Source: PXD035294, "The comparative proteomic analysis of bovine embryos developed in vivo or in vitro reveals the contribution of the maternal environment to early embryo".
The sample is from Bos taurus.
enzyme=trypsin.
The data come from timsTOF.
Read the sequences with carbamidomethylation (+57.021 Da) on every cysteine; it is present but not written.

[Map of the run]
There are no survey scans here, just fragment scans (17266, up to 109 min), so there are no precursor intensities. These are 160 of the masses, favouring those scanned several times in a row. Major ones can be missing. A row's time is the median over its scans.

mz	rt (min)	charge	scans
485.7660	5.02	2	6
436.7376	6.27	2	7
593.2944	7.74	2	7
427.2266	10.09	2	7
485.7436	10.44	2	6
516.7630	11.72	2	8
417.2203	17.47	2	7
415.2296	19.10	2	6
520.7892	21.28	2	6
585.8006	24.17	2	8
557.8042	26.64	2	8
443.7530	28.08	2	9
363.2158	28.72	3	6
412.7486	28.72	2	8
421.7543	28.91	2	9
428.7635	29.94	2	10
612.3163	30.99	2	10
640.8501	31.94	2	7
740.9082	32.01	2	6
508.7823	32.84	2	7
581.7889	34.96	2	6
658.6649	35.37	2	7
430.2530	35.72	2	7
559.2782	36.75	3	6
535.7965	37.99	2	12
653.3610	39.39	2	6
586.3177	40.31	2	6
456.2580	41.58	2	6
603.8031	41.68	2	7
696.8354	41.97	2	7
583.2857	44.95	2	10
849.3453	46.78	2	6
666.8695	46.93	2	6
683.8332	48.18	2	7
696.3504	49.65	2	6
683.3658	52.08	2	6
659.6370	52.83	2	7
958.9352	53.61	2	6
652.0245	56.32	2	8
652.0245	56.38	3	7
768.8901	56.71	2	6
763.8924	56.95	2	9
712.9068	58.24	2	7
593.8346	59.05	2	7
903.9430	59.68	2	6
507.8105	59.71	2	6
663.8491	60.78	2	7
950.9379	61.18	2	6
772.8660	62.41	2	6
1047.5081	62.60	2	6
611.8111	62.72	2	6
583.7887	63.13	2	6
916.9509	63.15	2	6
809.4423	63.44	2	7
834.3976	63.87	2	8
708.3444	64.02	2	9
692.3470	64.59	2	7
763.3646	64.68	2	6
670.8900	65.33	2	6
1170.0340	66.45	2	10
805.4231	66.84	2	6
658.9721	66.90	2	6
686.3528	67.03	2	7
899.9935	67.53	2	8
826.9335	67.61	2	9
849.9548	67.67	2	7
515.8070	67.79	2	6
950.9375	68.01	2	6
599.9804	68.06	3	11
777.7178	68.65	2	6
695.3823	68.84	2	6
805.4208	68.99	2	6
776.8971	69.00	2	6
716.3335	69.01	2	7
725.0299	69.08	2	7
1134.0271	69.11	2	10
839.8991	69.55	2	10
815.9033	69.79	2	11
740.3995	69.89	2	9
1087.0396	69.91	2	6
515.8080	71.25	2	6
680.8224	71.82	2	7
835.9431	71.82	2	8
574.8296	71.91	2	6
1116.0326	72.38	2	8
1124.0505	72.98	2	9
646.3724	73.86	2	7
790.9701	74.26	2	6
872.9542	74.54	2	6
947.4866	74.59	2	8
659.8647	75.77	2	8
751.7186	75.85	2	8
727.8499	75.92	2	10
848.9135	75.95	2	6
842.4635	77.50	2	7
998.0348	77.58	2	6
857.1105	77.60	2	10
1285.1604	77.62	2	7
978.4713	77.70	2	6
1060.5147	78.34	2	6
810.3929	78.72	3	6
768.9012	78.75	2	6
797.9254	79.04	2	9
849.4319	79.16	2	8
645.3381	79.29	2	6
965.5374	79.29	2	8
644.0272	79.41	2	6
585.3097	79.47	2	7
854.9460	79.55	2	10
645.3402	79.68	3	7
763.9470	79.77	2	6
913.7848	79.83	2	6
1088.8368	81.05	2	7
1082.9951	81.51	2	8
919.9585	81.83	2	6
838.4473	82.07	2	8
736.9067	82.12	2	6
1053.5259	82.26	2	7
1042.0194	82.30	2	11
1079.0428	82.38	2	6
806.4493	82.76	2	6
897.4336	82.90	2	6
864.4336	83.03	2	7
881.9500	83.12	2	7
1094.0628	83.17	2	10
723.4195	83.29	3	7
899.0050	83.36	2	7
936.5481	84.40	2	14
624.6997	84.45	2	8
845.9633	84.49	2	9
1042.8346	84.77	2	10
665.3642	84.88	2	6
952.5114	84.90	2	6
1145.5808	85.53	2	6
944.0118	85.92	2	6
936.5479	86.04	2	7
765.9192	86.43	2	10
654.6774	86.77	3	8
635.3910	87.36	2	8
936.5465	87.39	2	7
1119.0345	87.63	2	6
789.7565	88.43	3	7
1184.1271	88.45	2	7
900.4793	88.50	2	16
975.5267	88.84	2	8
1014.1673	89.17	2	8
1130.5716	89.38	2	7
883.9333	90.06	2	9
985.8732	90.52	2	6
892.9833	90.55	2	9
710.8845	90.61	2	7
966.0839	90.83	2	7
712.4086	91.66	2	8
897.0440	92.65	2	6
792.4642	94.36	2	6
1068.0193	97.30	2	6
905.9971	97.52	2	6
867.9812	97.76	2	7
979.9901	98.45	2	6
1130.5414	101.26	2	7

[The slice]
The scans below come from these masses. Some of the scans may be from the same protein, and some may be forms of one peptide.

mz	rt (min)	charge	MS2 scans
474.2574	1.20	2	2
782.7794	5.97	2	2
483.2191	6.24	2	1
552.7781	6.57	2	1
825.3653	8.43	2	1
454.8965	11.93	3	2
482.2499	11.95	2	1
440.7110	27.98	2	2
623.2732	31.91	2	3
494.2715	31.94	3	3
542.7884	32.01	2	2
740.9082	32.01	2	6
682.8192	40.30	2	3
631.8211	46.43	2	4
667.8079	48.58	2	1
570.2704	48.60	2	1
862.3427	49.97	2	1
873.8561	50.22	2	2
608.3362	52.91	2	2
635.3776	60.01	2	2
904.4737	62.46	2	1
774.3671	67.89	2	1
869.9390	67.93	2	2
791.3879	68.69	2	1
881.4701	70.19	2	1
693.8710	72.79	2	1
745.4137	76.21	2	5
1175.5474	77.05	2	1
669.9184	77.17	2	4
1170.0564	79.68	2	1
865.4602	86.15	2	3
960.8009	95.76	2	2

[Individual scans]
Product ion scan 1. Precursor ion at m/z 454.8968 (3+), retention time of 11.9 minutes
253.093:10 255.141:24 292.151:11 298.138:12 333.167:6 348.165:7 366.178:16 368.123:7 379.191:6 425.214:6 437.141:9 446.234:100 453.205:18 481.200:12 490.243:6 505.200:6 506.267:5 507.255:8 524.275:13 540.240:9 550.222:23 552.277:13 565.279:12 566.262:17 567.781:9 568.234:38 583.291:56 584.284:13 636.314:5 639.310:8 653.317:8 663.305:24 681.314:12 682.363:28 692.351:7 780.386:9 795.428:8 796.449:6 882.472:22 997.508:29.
Fragment annotation: 446.234 y4, 583.291 y5, 292.151 y5(2+), 682.363 y6, 882.472 y8, 997.508 y9, 567.781 y10(2+), 366.178 b3, 481.200 b4, 568.234 b5, 681.314 b6, 780.386 b7, 255.141 y2-NH3, 565.279 y5-H2O, 566.262 y5-NH3, 333.167 y6-NH3(2+), 490.243 y9-H2O(2+), 348.165 b3-H2O, 550.222 b5-H2O, 663.305 b6-H2O, 453.205 a4, 540.240 a5, 253.093 internal-DH
Candidate: LDHDSLVHSSPR, probability 99%

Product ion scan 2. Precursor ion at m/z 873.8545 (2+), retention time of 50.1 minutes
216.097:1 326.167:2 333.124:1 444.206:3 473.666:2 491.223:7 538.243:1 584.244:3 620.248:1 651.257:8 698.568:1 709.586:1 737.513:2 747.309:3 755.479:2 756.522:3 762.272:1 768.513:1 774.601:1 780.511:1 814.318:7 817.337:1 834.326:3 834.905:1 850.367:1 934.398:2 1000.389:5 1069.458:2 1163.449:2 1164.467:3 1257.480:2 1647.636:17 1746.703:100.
Fragment annotation: 491.223 y4, 651.257 y5, 814.318 y6, 1000.389 y7, 1163.449 y8, 1647.636 y12, 326.167 b3, 584.244 b5, 747.309 b6, 1746.703 p, 834.326 internal-PEEEYW
Candidate: VPEEEYWYCPSCK, probability 99%

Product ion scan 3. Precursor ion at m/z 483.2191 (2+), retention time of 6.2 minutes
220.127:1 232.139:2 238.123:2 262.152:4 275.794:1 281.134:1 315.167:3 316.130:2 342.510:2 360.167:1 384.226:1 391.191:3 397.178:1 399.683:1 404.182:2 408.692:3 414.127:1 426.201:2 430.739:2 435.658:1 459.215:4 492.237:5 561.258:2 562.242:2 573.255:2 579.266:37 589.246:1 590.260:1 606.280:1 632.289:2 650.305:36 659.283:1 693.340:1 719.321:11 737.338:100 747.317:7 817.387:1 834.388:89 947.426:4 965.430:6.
Fragment annotation: 262.152 y2, 391.191 y3, 492.237 y4, 579.266 y5, 650.305 y6, 737.338 y7, 834.388 y8, 316.130 b3, 561.258 y5-H2O, 562.242 y5-NH3, 281.134 y5-H2O(2+), 632.289 y6-H2O, 719.321 y7-H2O, 360.167 y7-H2O(2+), 408.692 y8-H2O(2+), 965.430 p
Candidate: MPSASTESR, probability 99%

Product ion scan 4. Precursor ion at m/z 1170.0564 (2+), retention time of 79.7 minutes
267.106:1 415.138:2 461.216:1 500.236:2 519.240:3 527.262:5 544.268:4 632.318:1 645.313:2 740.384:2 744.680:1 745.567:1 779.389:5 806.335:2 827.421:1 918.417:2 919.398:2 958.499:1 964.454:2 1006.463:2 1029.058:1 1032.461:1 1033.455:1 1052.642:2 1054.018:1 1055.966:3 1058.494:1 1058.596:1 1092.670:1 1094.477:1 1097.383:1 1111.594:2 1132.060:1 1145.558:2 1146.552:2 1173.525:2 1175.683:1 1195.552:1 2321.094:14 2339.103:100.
Fragment annotation: 519.240 y5, 632.318 y6, 779.389 y7, 544.268 b5, 645.313 b6, 918.417 b8, 1032.461 b9, 1145.558 b10, 1054.018 y19-NH3(2+), 2339.103 p, 1033.455 b9 13C, 1146.552 b10 13C
Candidate: TNQSLTCLNLTANEFLDEGAK, probability 90%

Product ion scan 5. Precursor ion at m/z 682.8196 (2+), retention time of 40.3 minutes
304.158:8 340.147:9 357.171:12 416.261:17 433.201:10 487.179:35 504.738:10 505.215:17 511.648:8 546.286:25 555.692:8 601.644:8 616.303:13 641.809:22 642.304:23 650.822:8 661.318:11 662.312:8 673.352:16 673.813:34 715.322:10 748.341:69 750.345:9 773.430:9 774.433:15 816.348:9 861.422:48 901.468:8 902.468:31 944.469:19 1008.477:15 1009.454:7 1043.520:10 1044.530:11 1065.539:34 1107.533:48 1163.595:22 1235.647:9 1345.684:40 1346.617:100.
Fragment annotation: 304.158 y2, 433.201 y3, 546.286 y4, 661.318 y5, 748.341 y6, 861.422 y7, 1008.477 y8, 504.738 y8(2+), 1107.533 y9, 357.171 b3, 944.469 y8-CH4SO, 340.147 b3-NH3, 487.179 b4-NH3, 650.822 p-CH4SO(2+), 673.813 p-H2O(2+)
Candidate: QEVM(+15.99)ISDLEER, probability 99%

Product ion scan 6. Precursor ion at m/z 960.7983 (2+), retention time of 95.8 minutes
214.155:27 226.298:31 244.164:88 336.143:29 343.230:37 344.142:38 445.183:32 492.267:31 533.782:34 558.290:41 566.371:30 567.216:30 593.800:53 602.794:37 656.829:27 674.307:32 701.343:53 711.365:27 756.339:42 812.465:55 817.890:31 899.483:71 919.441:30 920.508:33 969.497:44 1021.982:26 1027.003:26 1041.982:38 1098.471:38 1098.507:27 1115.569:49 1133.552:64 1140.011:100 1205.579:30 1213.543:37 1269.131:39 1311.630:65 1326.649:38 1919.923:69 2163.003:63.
Fragment annotation: none made
Candidate: none found

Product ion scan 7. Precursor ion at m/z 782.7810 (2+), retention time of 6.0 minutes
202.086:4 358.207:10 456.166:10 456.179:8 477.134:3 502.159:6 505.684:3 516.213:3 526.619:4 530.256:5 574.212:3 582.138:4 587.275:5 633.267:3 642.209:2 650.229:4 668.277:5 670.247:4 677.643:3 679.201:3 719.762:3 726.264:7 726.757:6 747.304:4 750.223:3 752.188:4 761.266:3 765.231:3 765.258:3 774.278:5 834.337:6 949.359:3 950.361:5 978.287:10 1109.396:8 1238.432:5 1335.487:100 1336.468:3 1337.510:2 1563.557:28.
Fragment annotation: 358.207 y3, 530.256 y5, 587.275 y6, 747.304 y7, 834.337 y8, 949.359 y9, 1109.396 y10, 1238.432 y11, 1335.487 y12, 456.166 b4, 978.287 b8, 774.278 p-NH3(2+), 502.159 internal-DPEC
Candidate: NDPECDSCGGDPNK, probability 99%

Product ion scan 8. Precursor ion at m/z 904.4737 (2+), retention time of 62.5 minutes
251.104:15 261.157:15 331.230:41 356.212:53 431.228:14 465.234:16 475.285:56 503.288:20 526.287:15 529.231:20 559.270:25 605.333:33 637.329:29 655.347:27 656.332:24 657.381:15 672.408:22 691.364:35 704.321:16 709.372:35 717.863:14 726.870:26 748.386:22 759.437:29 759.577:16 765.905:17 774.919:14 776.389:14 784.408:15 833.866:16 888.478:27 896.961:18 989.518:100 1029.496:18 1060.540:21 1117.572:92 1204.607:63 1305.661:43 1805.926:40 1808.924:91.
Fragment annotation: 331.230 y3, 672.408 y6, 759.437 y7, 888.478 y8, 989.518 y9, 1117.572 y11, 1204.607 y12, 1305.661 y13, 726.870 y14(2+), 356.212 b3, 503.288 b4, 691.364 b6, 748.386 b7, 717.863 y14-H2O(2+), 261.157 internal-IF
Candidate: EIIFTSGATESNNIAIK, probability 99%

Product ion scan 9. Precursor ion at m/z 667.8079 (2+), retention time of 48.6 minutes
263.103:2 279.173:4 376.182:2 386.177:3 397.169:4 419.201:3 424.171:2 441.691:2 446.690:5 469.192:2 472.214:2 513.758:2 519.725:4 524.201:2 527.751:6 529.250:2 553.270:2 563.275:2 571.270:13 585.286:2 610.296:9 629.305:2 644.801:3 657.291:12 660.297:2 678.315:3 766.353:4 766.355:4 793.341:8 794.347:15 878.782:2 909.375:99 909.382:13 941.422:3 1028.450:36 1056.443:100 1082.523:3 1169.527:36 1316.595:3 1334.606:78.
Fragment annotation: 279.173 y2, 678.315 y5, 553.270 y9(2+), 610.296 y10(2+), 386.177 b3, 657.291 b6, 794.347 b7, 909.382 b8, 1056.443 b9, 1169.527 b10, 660.297 y5-H2O, 519.725 b9-H2O(2+), 766.355 a7, 1028.450 a9, 1334.606 p, 263.103 internal-DF, 376.182 internal-DFI
Candidate: DNRPSSHDFIF, probability 99%

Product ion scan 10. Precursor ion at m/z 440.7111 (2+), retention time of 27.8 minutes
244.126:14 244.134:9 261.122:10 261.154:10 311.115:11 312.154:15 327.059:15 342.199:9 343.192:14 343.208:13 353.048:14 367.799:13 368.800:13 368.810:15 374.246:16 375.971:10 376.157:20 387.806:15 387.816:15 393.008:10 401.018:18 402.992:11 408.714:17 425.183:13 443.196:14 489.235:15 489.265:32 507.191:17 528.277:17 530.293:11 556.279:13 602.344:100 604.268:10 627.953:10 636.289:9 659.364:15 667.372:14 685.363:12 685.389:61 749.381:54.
Fragment annotation: 261.154 y2, 489.265 y4, 602.344 y5, 749.381 y6, 507.191 b4, 244.126 y2-NH3, 685.389 y6-CH4SO, 443.196 b4-CH4SO, 556.279 b5-CH4SO, 408.714 p-CH4SO(2+), 342.199 internal-LDL, 489.235 internal-M(+15.99)LDL
Candidate: MM(+15.99)LDLNK, probability 75%; alternatively M(+15.99)MLDLNK, probability 10%

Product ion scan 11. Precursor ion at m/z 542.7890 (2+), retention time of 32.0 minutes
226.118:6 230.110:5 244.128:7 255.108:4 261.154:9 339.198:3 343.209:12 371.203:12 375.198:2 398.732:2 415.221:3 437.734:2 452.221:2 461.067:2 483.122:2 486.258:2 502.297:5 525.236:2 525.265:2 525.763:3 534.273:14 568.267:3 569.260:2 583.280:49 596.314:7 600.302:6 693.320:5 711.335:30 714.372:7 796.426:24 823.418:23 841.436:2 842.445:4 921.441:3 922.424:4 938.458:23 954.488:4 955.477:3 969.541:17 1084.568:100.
Fragment annotation: 261.154 y2, 502.297 y4, 714.372 y6, 969.541 y8, 371.203 b3, 583.280 b5, 711.335 b6, 938.458 b8, 244.128 y2-NH3, 600.302 y5-NH3, 796.426 y7-NH3, 255.108 b2-NH3, 226.118 b4-NH3(2+), 693.320 b6-H2O, 921.441 b8-NH3, 343.209 a3, 534.273 p-NH3(2+), 1084.568 p, 568.267 internal-PDQLN
Candidate: DRVPDQLNK, probability 99%

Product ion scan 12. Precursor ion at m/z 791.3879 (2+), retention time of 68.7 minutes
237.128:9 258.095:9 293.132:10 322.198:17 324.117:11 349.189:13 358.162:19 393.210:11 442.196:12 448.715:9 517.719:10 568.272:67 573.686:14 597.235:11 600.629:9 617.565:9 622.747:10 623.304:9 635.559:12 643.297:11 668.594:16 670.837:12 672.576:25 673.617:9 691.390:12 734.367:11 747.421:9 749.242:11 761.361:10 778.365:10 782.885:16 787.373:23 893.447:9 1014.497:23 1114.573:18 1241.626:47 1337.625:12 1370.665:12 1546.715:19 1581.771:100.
Fragment annotation: 349.189 y3, 787.373 y6, 1014.497 y8, 1241.626 y10, 1370.665 y11, 734.367 y12(2+), 568.272 b5, 324.117 b3-NH3, 778.365 b7-NH3, 782.885 p-NH3(2+), 1581.771 p
Candidate: NPEQVNLYQFMAK, probability 99%

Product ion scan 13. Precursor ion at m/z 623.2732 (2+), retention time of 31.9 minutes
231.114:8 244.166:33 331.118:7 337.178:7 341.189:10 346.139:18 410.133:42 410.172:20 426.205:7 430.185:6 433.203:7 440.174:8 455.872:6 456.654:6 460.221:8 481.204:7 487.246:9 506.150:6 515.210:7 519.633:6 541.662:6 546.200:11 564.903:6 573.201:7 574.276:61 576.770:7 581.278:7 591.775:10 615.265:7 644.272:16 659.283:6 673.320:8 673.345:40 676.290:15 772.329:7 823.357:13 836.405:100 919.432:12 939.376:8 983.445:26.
Fragment annotation: 244.166 y2, 487.246 y4, 574.276 y5, 673.345 y6, 337.178 y6(2+), 836.405 y7, 983.445 y8, 410.133 b3, 573.201 b4, 346.139 b3-CH4SO, 823.357 b7-CH4SO, 410.172 internal-M(+15.99)YV
Candidate: DFM(+15.99)YVSQDPK, probability 99%

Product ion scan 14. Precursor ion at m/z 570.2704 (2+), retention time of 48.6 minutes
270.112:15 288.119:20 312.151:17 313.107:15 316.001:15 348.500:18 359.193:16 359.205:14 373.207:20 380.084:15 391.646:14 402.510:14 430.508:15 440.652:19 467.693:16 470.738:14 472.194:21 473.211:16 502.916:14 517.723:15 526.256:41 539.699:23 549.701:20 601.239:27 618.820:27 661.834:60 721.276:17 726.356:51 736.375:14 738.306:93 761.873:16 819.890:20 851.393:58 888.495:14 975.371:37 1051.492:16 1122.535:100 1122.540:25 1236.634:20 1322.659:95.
Fragment annotation: none made
Candidate: unidentified

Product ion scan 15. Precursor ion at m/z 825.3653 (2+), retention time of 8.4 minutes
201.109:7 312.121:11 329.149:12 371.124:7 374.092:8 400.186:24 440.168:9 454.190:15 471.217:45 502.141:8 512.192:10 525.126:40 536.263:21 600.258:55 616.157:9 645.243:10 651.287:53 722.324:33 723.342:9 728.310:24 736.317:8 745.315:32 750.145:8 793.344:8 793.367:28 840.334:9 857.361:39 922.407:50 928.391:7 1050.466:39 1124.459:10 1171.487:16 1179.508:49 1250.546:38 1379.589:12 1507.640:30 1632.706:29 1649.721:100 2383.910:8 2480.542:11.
Fragment annotation: 536.263 y6, 651.287 y7, 722.324 y8, 793.367 y9, 922.407 y10, 1050.466 y11, 1179.508 y12, 1250.546 y13, 1379.589 y14, 1507.640 y15, 400.186 b4, 471.217 b5, 600.258 b6, 728.310 b7, 857.361 b8, 928.391 b9, 1171.487 b12, 745.315 y15-H2O(2+), 454.190 b5-NH3, 840.334 b8-NH3, 1649.721 p
Candidate: AAQEAEQEAADGSSGTK, probability 99%

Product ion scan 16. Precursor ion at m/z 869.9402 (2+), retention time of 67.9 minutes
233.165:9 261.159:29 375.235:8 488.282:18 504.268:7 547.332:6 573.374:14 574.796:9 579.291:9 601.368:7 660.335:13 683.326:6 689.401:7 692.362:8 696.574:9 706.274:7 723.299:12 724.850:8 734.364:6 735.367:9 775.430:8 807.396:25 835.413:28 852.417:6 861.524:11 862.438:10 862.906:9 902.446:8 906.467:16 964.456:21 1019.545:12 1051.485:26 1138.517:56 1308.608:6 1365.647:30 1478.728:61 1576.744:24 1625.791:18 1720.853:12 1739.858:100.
Fragment annotation: 375.235 y3, 734.364 y6, 835.413 y7, 964.456 y8, 1051.485 y9, 1138.517 y10, 1308.608 y12, 1365.647 y13, 683.326 y13(2+), 1478.728 y14, 1625.791 y15, 261.159 b2, 488.282 b5, 601.368 b6, 775.430 b8, 233.165 a2, 573.374 a6
Candidate: LFIGGLSSETTEESLR, probability 75%

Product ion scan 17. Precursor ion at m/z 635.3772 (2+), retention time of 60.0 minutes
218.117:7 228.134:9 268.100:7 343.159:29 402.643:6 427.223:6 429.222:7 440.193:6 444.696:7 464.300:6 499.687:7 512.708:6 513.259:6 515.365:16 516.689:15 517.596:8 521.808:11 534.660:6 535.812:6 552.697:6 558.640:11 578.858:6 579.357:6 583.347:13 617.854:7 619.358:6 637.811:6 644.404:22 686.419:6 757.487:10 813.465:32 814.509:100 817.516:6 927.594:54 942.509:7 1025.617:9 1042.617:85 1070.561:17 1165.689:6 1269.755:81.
Fragment annotation: 515.365 y4, 644.404 y5, 757.487 y6, 814.509 y7, 927.594 y8, 464.300 y8(2+), 1042.617 y9, 521.808 y9(2+), 228.134 b2, 343.159 b3, 513.259 b5
Candidate: NLDIGLELVRK, probability 99%

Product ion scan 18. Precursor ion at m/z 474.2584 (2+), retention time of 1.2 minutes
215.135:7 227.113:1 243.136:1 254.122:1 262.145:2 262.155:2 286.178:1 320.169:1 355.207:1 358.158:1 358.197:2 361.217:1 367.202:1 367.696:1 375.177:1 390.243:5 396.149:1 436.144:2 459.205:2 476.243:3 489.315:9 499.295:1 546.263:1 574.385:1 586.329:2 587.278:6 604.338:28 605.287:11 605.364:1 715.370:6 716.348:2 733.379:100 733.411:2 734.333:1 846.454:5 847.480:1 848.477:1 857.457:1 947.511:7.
Fragment annotation: 390.243 y3, 489.315 y4, 604.338 y5, 733.379 y6, 367.202 y6(2+), 846.454 y7, 215.135 b2, 459.205 b4, 586.329 y5-H2O, 715.370 y6-H2O, 716.348 y6-NH3, 358.197 y6-H2O(2+), 947.511 p, 358.158 internal-IED
Candidate: TIEDVSRK, probability 99%

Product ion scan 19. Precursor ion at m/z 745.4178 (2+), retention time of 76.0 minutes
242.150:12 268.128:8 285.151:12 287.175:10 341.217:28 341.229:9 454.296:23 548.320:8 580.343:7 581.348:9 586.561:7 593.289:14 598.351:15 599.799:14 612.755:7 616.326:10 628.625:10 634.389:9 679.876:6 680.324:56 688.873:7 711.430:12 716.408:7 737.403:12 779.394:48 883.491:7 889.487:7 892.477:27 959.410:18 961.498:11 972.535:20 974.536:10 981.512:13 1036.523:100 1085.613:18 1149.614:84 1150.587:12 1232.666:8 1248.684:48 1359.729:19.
Fragment annotation: 593.289 y5, 680.324 y6, 779.394 y7, 892.477 y8, 1036.523 y10, 1149.614 y11, 1248.684 y12, 688.873 y13(2+), 242.150 b2, 341.217 b3, 454.296 b4, 598.351 b6, 711.430 b7, 961.498 y9-H2O, 972.535 y10-CH4SO, 1085.613 y11-CH4SO, 616.326 y12-NH3(2+), 1359.729 y13-NH3, 679.876 y13-H2O(2+), 580.343 b6-H2O
Candidate: IQVLGSLVSLEM(+15.99)GK, probability 99%

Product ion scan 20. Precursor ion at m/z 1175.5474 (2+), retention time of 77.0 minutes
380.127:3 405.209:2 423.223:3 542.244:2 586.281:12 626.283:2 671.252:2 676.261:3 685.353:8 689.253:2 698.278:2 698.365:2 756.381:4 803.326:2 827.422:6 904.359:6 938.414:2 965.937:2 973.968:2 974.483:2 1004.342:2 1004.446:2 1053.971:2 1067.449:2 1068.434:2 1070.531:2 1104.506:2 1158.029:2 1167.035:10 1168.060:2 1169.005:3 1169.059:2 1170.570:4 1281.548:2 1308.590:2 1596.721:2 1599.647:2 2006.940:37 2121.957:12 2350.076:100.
Fragment annotation: 423.223 y3, 586.281 y4, 685.353 y5, 756.381 y6, 827.422 y7, 1170.570 y10, 2006.940 y17, 2121.957 y18, 542.244 b5, 803.326 b7, 904.359 b8, 1067.449 b9, 1281.548 b11, 405.209 y3-H2O, 1167.035 p-NH3(2+), 2350.076 p
Candidate: DLDPTNM(+15.99)TYITNQAAVYFEK, probability 99%

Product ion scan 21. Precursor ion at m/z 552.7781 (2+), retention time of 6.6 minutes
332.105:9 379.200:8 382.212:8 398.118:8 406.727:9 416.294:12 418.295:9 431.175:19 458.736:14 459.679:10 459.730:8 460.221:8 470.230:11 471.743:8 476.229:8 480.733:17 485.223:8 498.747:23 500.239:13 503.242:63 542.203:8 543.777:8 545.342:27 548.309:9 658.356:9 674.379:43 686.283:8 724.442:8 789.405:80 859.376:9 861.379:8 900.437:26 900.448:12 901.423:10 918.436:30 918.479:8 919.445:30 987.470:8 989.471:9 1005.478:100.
Fragment annotation: 416.294 y3, 545.342 y4, 674.379 y5, 789.405 y6, 459.730 y7(2+), 1005.478 y8, 503.242 y8(2+), 431.175 b4, 900.437 y7-H2O, 901.423 y7-NH3, 987.470 y8-H2O, 542.203 b5-H2O, 543.777 p-H2O(2+), 332.105 internal-SED
Candidate: VSEDEELRK, probability 99%

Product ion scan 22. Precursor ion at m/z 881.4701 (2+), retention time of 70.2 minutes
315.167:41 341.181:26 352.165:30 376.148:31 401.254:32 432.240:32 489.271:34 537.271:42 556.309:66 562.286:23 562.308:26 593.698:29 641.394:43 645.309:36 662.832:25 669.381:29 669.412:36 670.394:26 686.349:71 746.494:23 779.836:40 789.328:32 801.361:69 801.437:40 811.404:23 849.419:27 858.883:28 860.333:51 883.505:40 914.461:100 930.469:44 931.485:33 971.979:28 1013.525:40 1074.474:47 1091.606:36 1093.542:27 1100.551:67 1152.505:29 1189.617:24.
Fragment annotation: 432.240 y4, 801.437 y7, 930.469 y8, 1093.542 y9, 315.167 b4, 556.309 b6, 669.381 b7, 1189.617 y10-NH3, 641.394 a7
Candidate: GTGVIQLYEIQQGDLK, probability 90%

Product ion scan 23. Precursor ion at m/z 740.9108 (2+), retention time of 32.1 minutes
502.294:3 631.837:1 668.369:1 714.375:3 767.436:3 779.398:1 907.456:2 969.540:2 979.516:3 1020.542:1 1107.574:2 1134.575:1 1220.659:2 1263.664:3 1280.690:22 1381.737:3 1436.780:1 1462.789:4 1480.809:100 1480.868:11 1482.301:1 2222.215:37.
Compared with scan 11, this peptide measures about 396.24 Da heavier. Recurring here: scan 11's y4, y6 and y8. Shifted by that mass: scan 11's b3 to 767.436 (b7 here), b5 to 979.516 (b9 here), b6 to 1107.574 (b10 here).
Fragment annotation: 502.294 y4, 714.375 y6, 969.540 y8, 1280.690 y11, 1381.737 y12, 668.369 b6, 767.436 b7, 979.516 b9, 1107.574 b10, 1220.659 b11, 1263.664 y11-NH3, 631.837 y11-H2O(2+), 1480.809 p
Candidate: VTPVDRVPDQLNK, probability 99%

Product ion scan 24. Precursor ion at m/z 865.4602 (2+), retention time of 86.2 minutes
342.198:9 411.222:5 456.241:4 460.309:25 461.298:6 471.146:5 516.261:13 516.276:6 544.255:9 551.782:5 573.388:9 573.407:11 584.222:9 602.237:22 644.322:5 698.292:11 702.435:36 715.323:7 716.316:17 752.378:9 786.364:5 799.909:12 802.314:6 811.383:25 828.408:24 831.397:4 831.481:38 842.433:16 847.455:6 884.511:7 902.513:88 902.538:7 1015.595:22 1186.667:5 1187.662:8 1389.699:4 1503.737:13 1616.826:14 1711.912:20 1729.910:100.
Fragment annotation: 460.309 y4, 573.388 y5, 702.435 y6, 831.481 y7, 902.513 y8, 1015.595 y9, 1186.667 y11, 1503.737 y14, 752.378 y14(2+), 1616.826 y15, 342.198 b3, 544.255 b5, 715.323 b7, 828.408 b8, 884.511 y8-H2O, 799.909 y15-H2O(2+), 698.292 b7-NH3, 811.383 b8-NH3, 516.261 a5, 1729.910 p
Candidate: LLDDSGNIAEELSILK, probability 99%

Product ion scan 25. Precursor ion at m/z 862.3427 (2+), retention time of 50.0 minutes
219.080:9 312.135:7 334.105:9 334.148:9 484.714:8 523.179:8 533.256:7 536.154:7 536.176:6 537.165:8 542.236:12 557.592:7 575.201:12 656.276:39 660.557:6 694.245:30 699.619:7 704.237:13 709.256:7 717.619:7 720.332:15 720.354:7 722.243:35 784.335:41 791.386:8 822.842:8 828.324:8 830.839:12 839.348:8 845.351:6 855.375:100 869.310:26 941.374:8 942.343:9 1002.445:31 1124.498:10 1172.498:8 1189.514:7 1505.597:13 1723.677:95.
Fragment annotation: 542.236 y4, 656.276 y5, 784.335 y6, 855.375 y7, 1002.445 y8, 1505.597 y12, 219.080 b2, 334.105 b3, 722.243 b6, 869.310 b7, 704.237 b6-H2O, 694.245 a6, 1723.677 p
Candidate: AM(+15.99)DSDWFAQNYM(+15.99)GR, probability 99%

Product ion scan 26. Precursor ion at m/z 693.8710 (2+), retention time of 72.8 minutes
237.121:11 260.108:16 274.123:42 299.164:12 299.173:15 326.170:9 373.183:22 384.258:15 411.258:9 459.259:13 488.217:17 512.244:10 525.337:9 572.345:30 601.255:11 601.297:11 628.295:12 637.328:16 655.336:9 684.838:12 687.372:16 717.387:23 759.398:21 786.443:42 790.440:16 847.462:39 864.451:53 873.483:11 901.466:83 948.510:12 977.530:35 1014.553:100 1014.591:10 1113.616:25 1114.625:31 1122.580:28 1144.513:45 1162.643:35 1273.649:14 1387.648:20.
Fragment annotation: 459.259 y4, 572.345 y5, 687.372 y6, 786.443 y7, 901.466 y8, 1014.553 y9, 1113.616 y10, 1273.649 y11, 637.328 y11(2+), 274.123 b2, 373.183 b3, 601.297 b5, 488.217 internal-CVLD, 1114.625 y10 13C
Candidate: ICVLDVDLQGVR, probability 99%

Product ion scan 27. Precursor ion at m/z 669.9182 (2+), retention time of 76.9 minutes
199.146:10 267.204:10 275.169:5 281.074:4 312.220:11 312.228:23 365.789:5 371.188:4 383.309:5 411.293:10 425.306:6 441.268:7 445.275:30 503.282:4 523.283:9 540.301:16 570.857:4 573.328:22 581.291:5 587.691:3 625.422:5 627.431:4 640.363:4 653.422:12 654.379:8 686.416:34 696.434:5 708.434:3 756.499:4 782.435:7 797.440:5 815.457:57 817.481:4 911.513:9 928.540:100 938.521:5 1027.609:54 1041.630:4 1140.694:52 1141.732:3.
Fragment annotation: 275.169 y2, 445.275 y4, 573.328 y5, 686.416 y6, 815.457 y7, 928.540 y8, 1027.609 y9, 1140.694 y10, 570.857 y10(2+), 199.146 b2, 312.228 b3, 411.293 b4, 653.422 b6, 797.440 y7-H2O, 911.513 y8-NH3, 625.422 a6, 371.188 internal-ELQ
Candidate: VVLVLELQGLQK, probability 99%

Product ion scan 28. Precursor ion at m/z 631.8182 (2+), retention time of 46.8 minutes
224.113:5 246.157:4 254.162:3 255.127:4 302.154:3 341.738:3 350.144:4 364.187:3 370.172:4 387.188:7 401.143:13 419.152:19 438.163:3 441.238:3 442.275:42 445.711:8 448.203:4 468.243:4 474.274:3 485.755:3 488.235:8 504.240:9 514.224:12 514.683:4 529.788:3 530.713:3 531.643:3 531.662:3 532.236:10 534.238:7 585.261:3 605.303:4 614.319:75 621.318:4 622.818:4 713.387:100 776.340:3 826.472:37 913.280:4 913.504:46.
Fragment annotation: 246.157 y2, 442.275 y4, 614.319 y6, 713.387 y7, 826.472 y8, 913.504 y9, 529.788 y10-H2O(2+), 419.152 b4-H2O, 532.236 b5-H2O, 622.818 p-H2O(2+), 364.187 internal-YSL
Candidate: EGYSLVGDPVAR, probability 99%

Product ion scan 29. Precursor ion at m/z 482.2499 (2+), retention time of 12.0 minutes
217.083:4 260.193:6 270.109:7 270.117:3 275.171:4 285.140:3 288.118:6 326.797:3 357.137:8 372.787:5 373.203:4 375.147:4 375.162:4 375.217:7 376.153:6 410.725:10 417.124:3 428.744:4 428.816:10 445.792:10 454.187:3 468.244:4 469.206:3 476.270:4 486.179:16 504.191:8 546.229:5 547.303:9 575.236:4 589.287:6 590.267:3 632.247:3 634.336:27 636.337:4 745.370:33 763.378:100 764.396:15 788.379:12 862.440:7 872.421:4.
Fragment annotation: 260.193 y2, 375.217 y3, 476.270 y4, 547.303 y5, 634.336 y6, 763.378 y7, 862.440 y8, 589.287 b6, 745.370 y7-H2O, 288.118 internal-ESA, 375.147 internal-SATD
Candidate: TVESATDIK, probability 99%

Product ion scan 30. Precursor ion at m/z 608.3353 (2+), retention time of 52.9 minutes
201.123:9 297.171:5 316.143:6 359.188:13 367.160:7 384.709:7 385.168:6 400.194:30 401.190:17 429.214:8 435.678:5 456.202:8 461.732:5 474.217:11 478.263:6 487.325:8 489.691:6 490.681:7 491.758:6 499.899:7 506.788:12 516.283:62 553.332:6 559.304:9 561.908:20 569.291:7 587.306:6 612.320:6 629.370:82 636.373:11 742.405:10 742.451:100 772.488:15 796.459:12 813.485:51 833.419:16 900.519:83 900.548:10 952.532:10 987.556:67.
Fragment annotation: 516.283 y4, 629.370 y5, 742.451 y6, 813.485 y7, 900.519 y8, 987.556 y9, 316.143 b3, 474.217 b5, 587.306 b6, 400.194 y3-NH3, 796.459 y7-NH3, 385.168 b4-H2O, 456.202 b5-H2O, 569.291 b6-H2O, 201.123 a2, 559.304 a6, 359.188 internal-LSSA
Candidate: DLSSALIVNQR, probability 99%

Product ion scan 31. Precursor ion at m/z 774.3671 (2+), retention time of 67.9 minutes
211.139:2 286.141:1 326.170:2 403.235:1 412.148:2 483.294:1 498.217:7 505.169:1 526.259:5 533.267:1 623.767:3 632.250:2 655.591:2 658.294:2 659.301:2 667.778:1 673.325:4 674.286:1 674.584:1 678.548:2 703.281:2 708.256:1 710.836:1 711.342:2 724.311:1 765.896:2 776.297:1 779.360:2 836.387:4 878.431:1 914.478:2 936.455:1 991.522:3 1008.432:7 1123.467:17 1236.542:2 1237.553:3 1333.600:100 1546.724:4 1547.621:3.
Fragment annotation: 526.259 y4, 673.325 y5, 836.387 y6, 1008.432 y8, 1123.467 y9, 1236.542 y10, 1333.600 y11, 658.294 y11-H2O(2+), 326.170 internal-PID, 498.217 internal-PIDGD, 1237.553 y10 13C
Candidate: TIPIDGDYFSYTR, probability 99%

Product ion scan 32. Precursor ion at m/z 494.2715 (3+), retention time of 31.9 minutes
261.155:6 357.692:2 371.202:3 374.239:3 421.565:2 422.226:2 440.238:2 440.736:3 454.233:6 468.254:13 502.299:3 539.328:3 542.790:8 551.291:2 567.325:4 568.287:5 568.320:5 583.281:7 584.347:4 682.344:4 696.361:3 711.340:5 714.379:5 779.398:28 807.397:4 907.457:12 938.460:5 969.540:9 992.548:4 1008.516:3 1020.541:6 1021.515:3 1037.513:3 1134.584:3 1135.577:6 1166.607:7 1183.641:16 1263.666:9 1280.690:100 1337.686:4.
Same neutral mass as scan 23, at another charge and at about the same time. Recurring here: that scan's y4, y6, y8 and y11.
Fragment annotation: 261.155 y2, 374.239 y3, 502.299 y4, 714.379 y6, 357.692 y6(2+), 969.540 y8, 542.790 y9(2+), 1183.641 y10, 1280.690 y11, 696.361 y6-H2O, 1166.607 y10-NH3, 1263.666 y11-NH3, 371.202 internal-VDR, 468.254 internal-PVDR, 567.325 internal-PVDRV
Candidate: VTPVDRVPDQLNK, probability 99%

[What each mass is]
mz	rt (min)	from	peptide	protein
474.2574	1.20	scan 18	TIEDVSRK	UHRF2
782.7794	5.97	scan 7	NDPECDSCGGDPNK	UHRF2
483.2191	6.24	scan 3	MPSASTESR	UHRF2
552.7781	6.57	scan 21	VSEDEELRK	TDRKH
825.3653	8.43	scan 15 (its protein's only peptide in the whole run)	AAQEAEQEAADGSSGTK	LYAR (rests on one peptide)
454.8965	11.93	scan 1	LDHDSLVHSSPR	PTGFRN
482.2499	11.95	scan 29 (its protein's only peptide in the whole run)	TVESATDIK	LAMP1 (rests on one peptide)
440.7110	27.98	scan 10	MM(+15.99)LDLNK (site uncertain)	HADHB
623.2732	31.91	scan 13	DFM(+15.99)YVSQDPK	HADHB
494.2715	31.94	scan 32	VTPVDRVPDQLNK	ZP3
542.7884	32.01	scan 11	DRVPDQLNK	ZP3
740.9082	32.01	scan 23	VTPVDRVPDQLNK	ZP3
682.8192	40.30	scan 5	QEVM(+15.99)ISDLEER	MYH10
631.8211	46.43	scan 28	EGYSLVGDPVAR	C7
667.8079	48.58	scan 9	DNRPSSHDFIF	NACHT domain-containing protein (A0A3Q1MRD1)
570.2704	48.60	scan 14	unlabelled	-
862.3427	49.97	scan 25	AM(+15.99)DSDWFAQNYM(+15.99)GR	HADHB
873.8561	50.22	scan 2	VPEEEYWYCPSCK	UHRF2
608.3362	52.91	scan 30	DLSSALIVNQR	NACHT domain-containing protein (A0A3Q1MRD1)
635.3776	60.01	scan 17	NLDIGLELVRK	TDRKH
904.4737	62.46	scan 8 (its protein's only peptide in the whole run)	EIIFTSGATESNNIAIK	NFS1 (rests on one peptide)
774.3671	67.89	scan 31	TIPIDGDYFSYTR	ALDH2
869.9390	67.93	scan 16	LFIGGLSSETTEESLR (uncertain)	-
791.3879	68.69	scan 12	NPEQVNLYQFMAK	MARS1
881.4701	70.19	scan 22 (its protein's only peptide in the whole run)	GTGVIQLYEIQQGDLK	DNAAF10 (rests on one peptide)
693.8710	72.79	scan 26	ICVLDVDLQGVR	GUK1
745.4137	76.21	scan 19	IQVLGSLVSLEM(+15.99)GK	ALDH7A1
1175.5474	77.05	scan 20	DLDPTNM(+15.99)TYITNQAAVYFEK	STIP1
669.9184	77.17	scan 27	VVLVLELQGLQK	GANAB
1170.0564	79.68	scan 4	TNQSLTCLNLTANEFLDEGAK	NACHT domain-containing protein (A0A3Q1MRD1)
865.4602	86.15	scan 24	LLDDSGNIAEELSILK	SELENOF
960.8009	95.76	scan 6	unlabelled	-

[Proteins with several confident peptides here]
- Scans 2, 3, 7 and 18: 4 peptides of E3 ubiquitin-protein ligase UHRF (UHRF2, F1MFX7). These scans cover residues 15-22, 328-341, 382-394 and 416-424 of its 802 residues.
- Scans 4, 9 and 30: 3 peptides of NACHT domain-containing protein (A0A3Q1MRD1). These scans cover residues 482-502, 532-542 and 725-735 of its 735 residues.
- Scans 10, 13 and 25: 3 peptides of Trifunctional enzyme subunit beta, mitochondrial (HADHB, O46629). These scans cover residues 183-189, 340-349 and 393-406 of its 475 residues.
- Scans 11, 23 and 32: 2 peptides of Zona pellucida sperm-binding protein 3 (ZP3, P48830). These scans cover residues 285-297 of its 421 residues.
- Scans 17 and 21: 2 peptides of Tudor and KH domain-containing protein (TDRKH, A0AAA9SM86). These scans cover residues 194-202 and 496-506 of its 577 residues.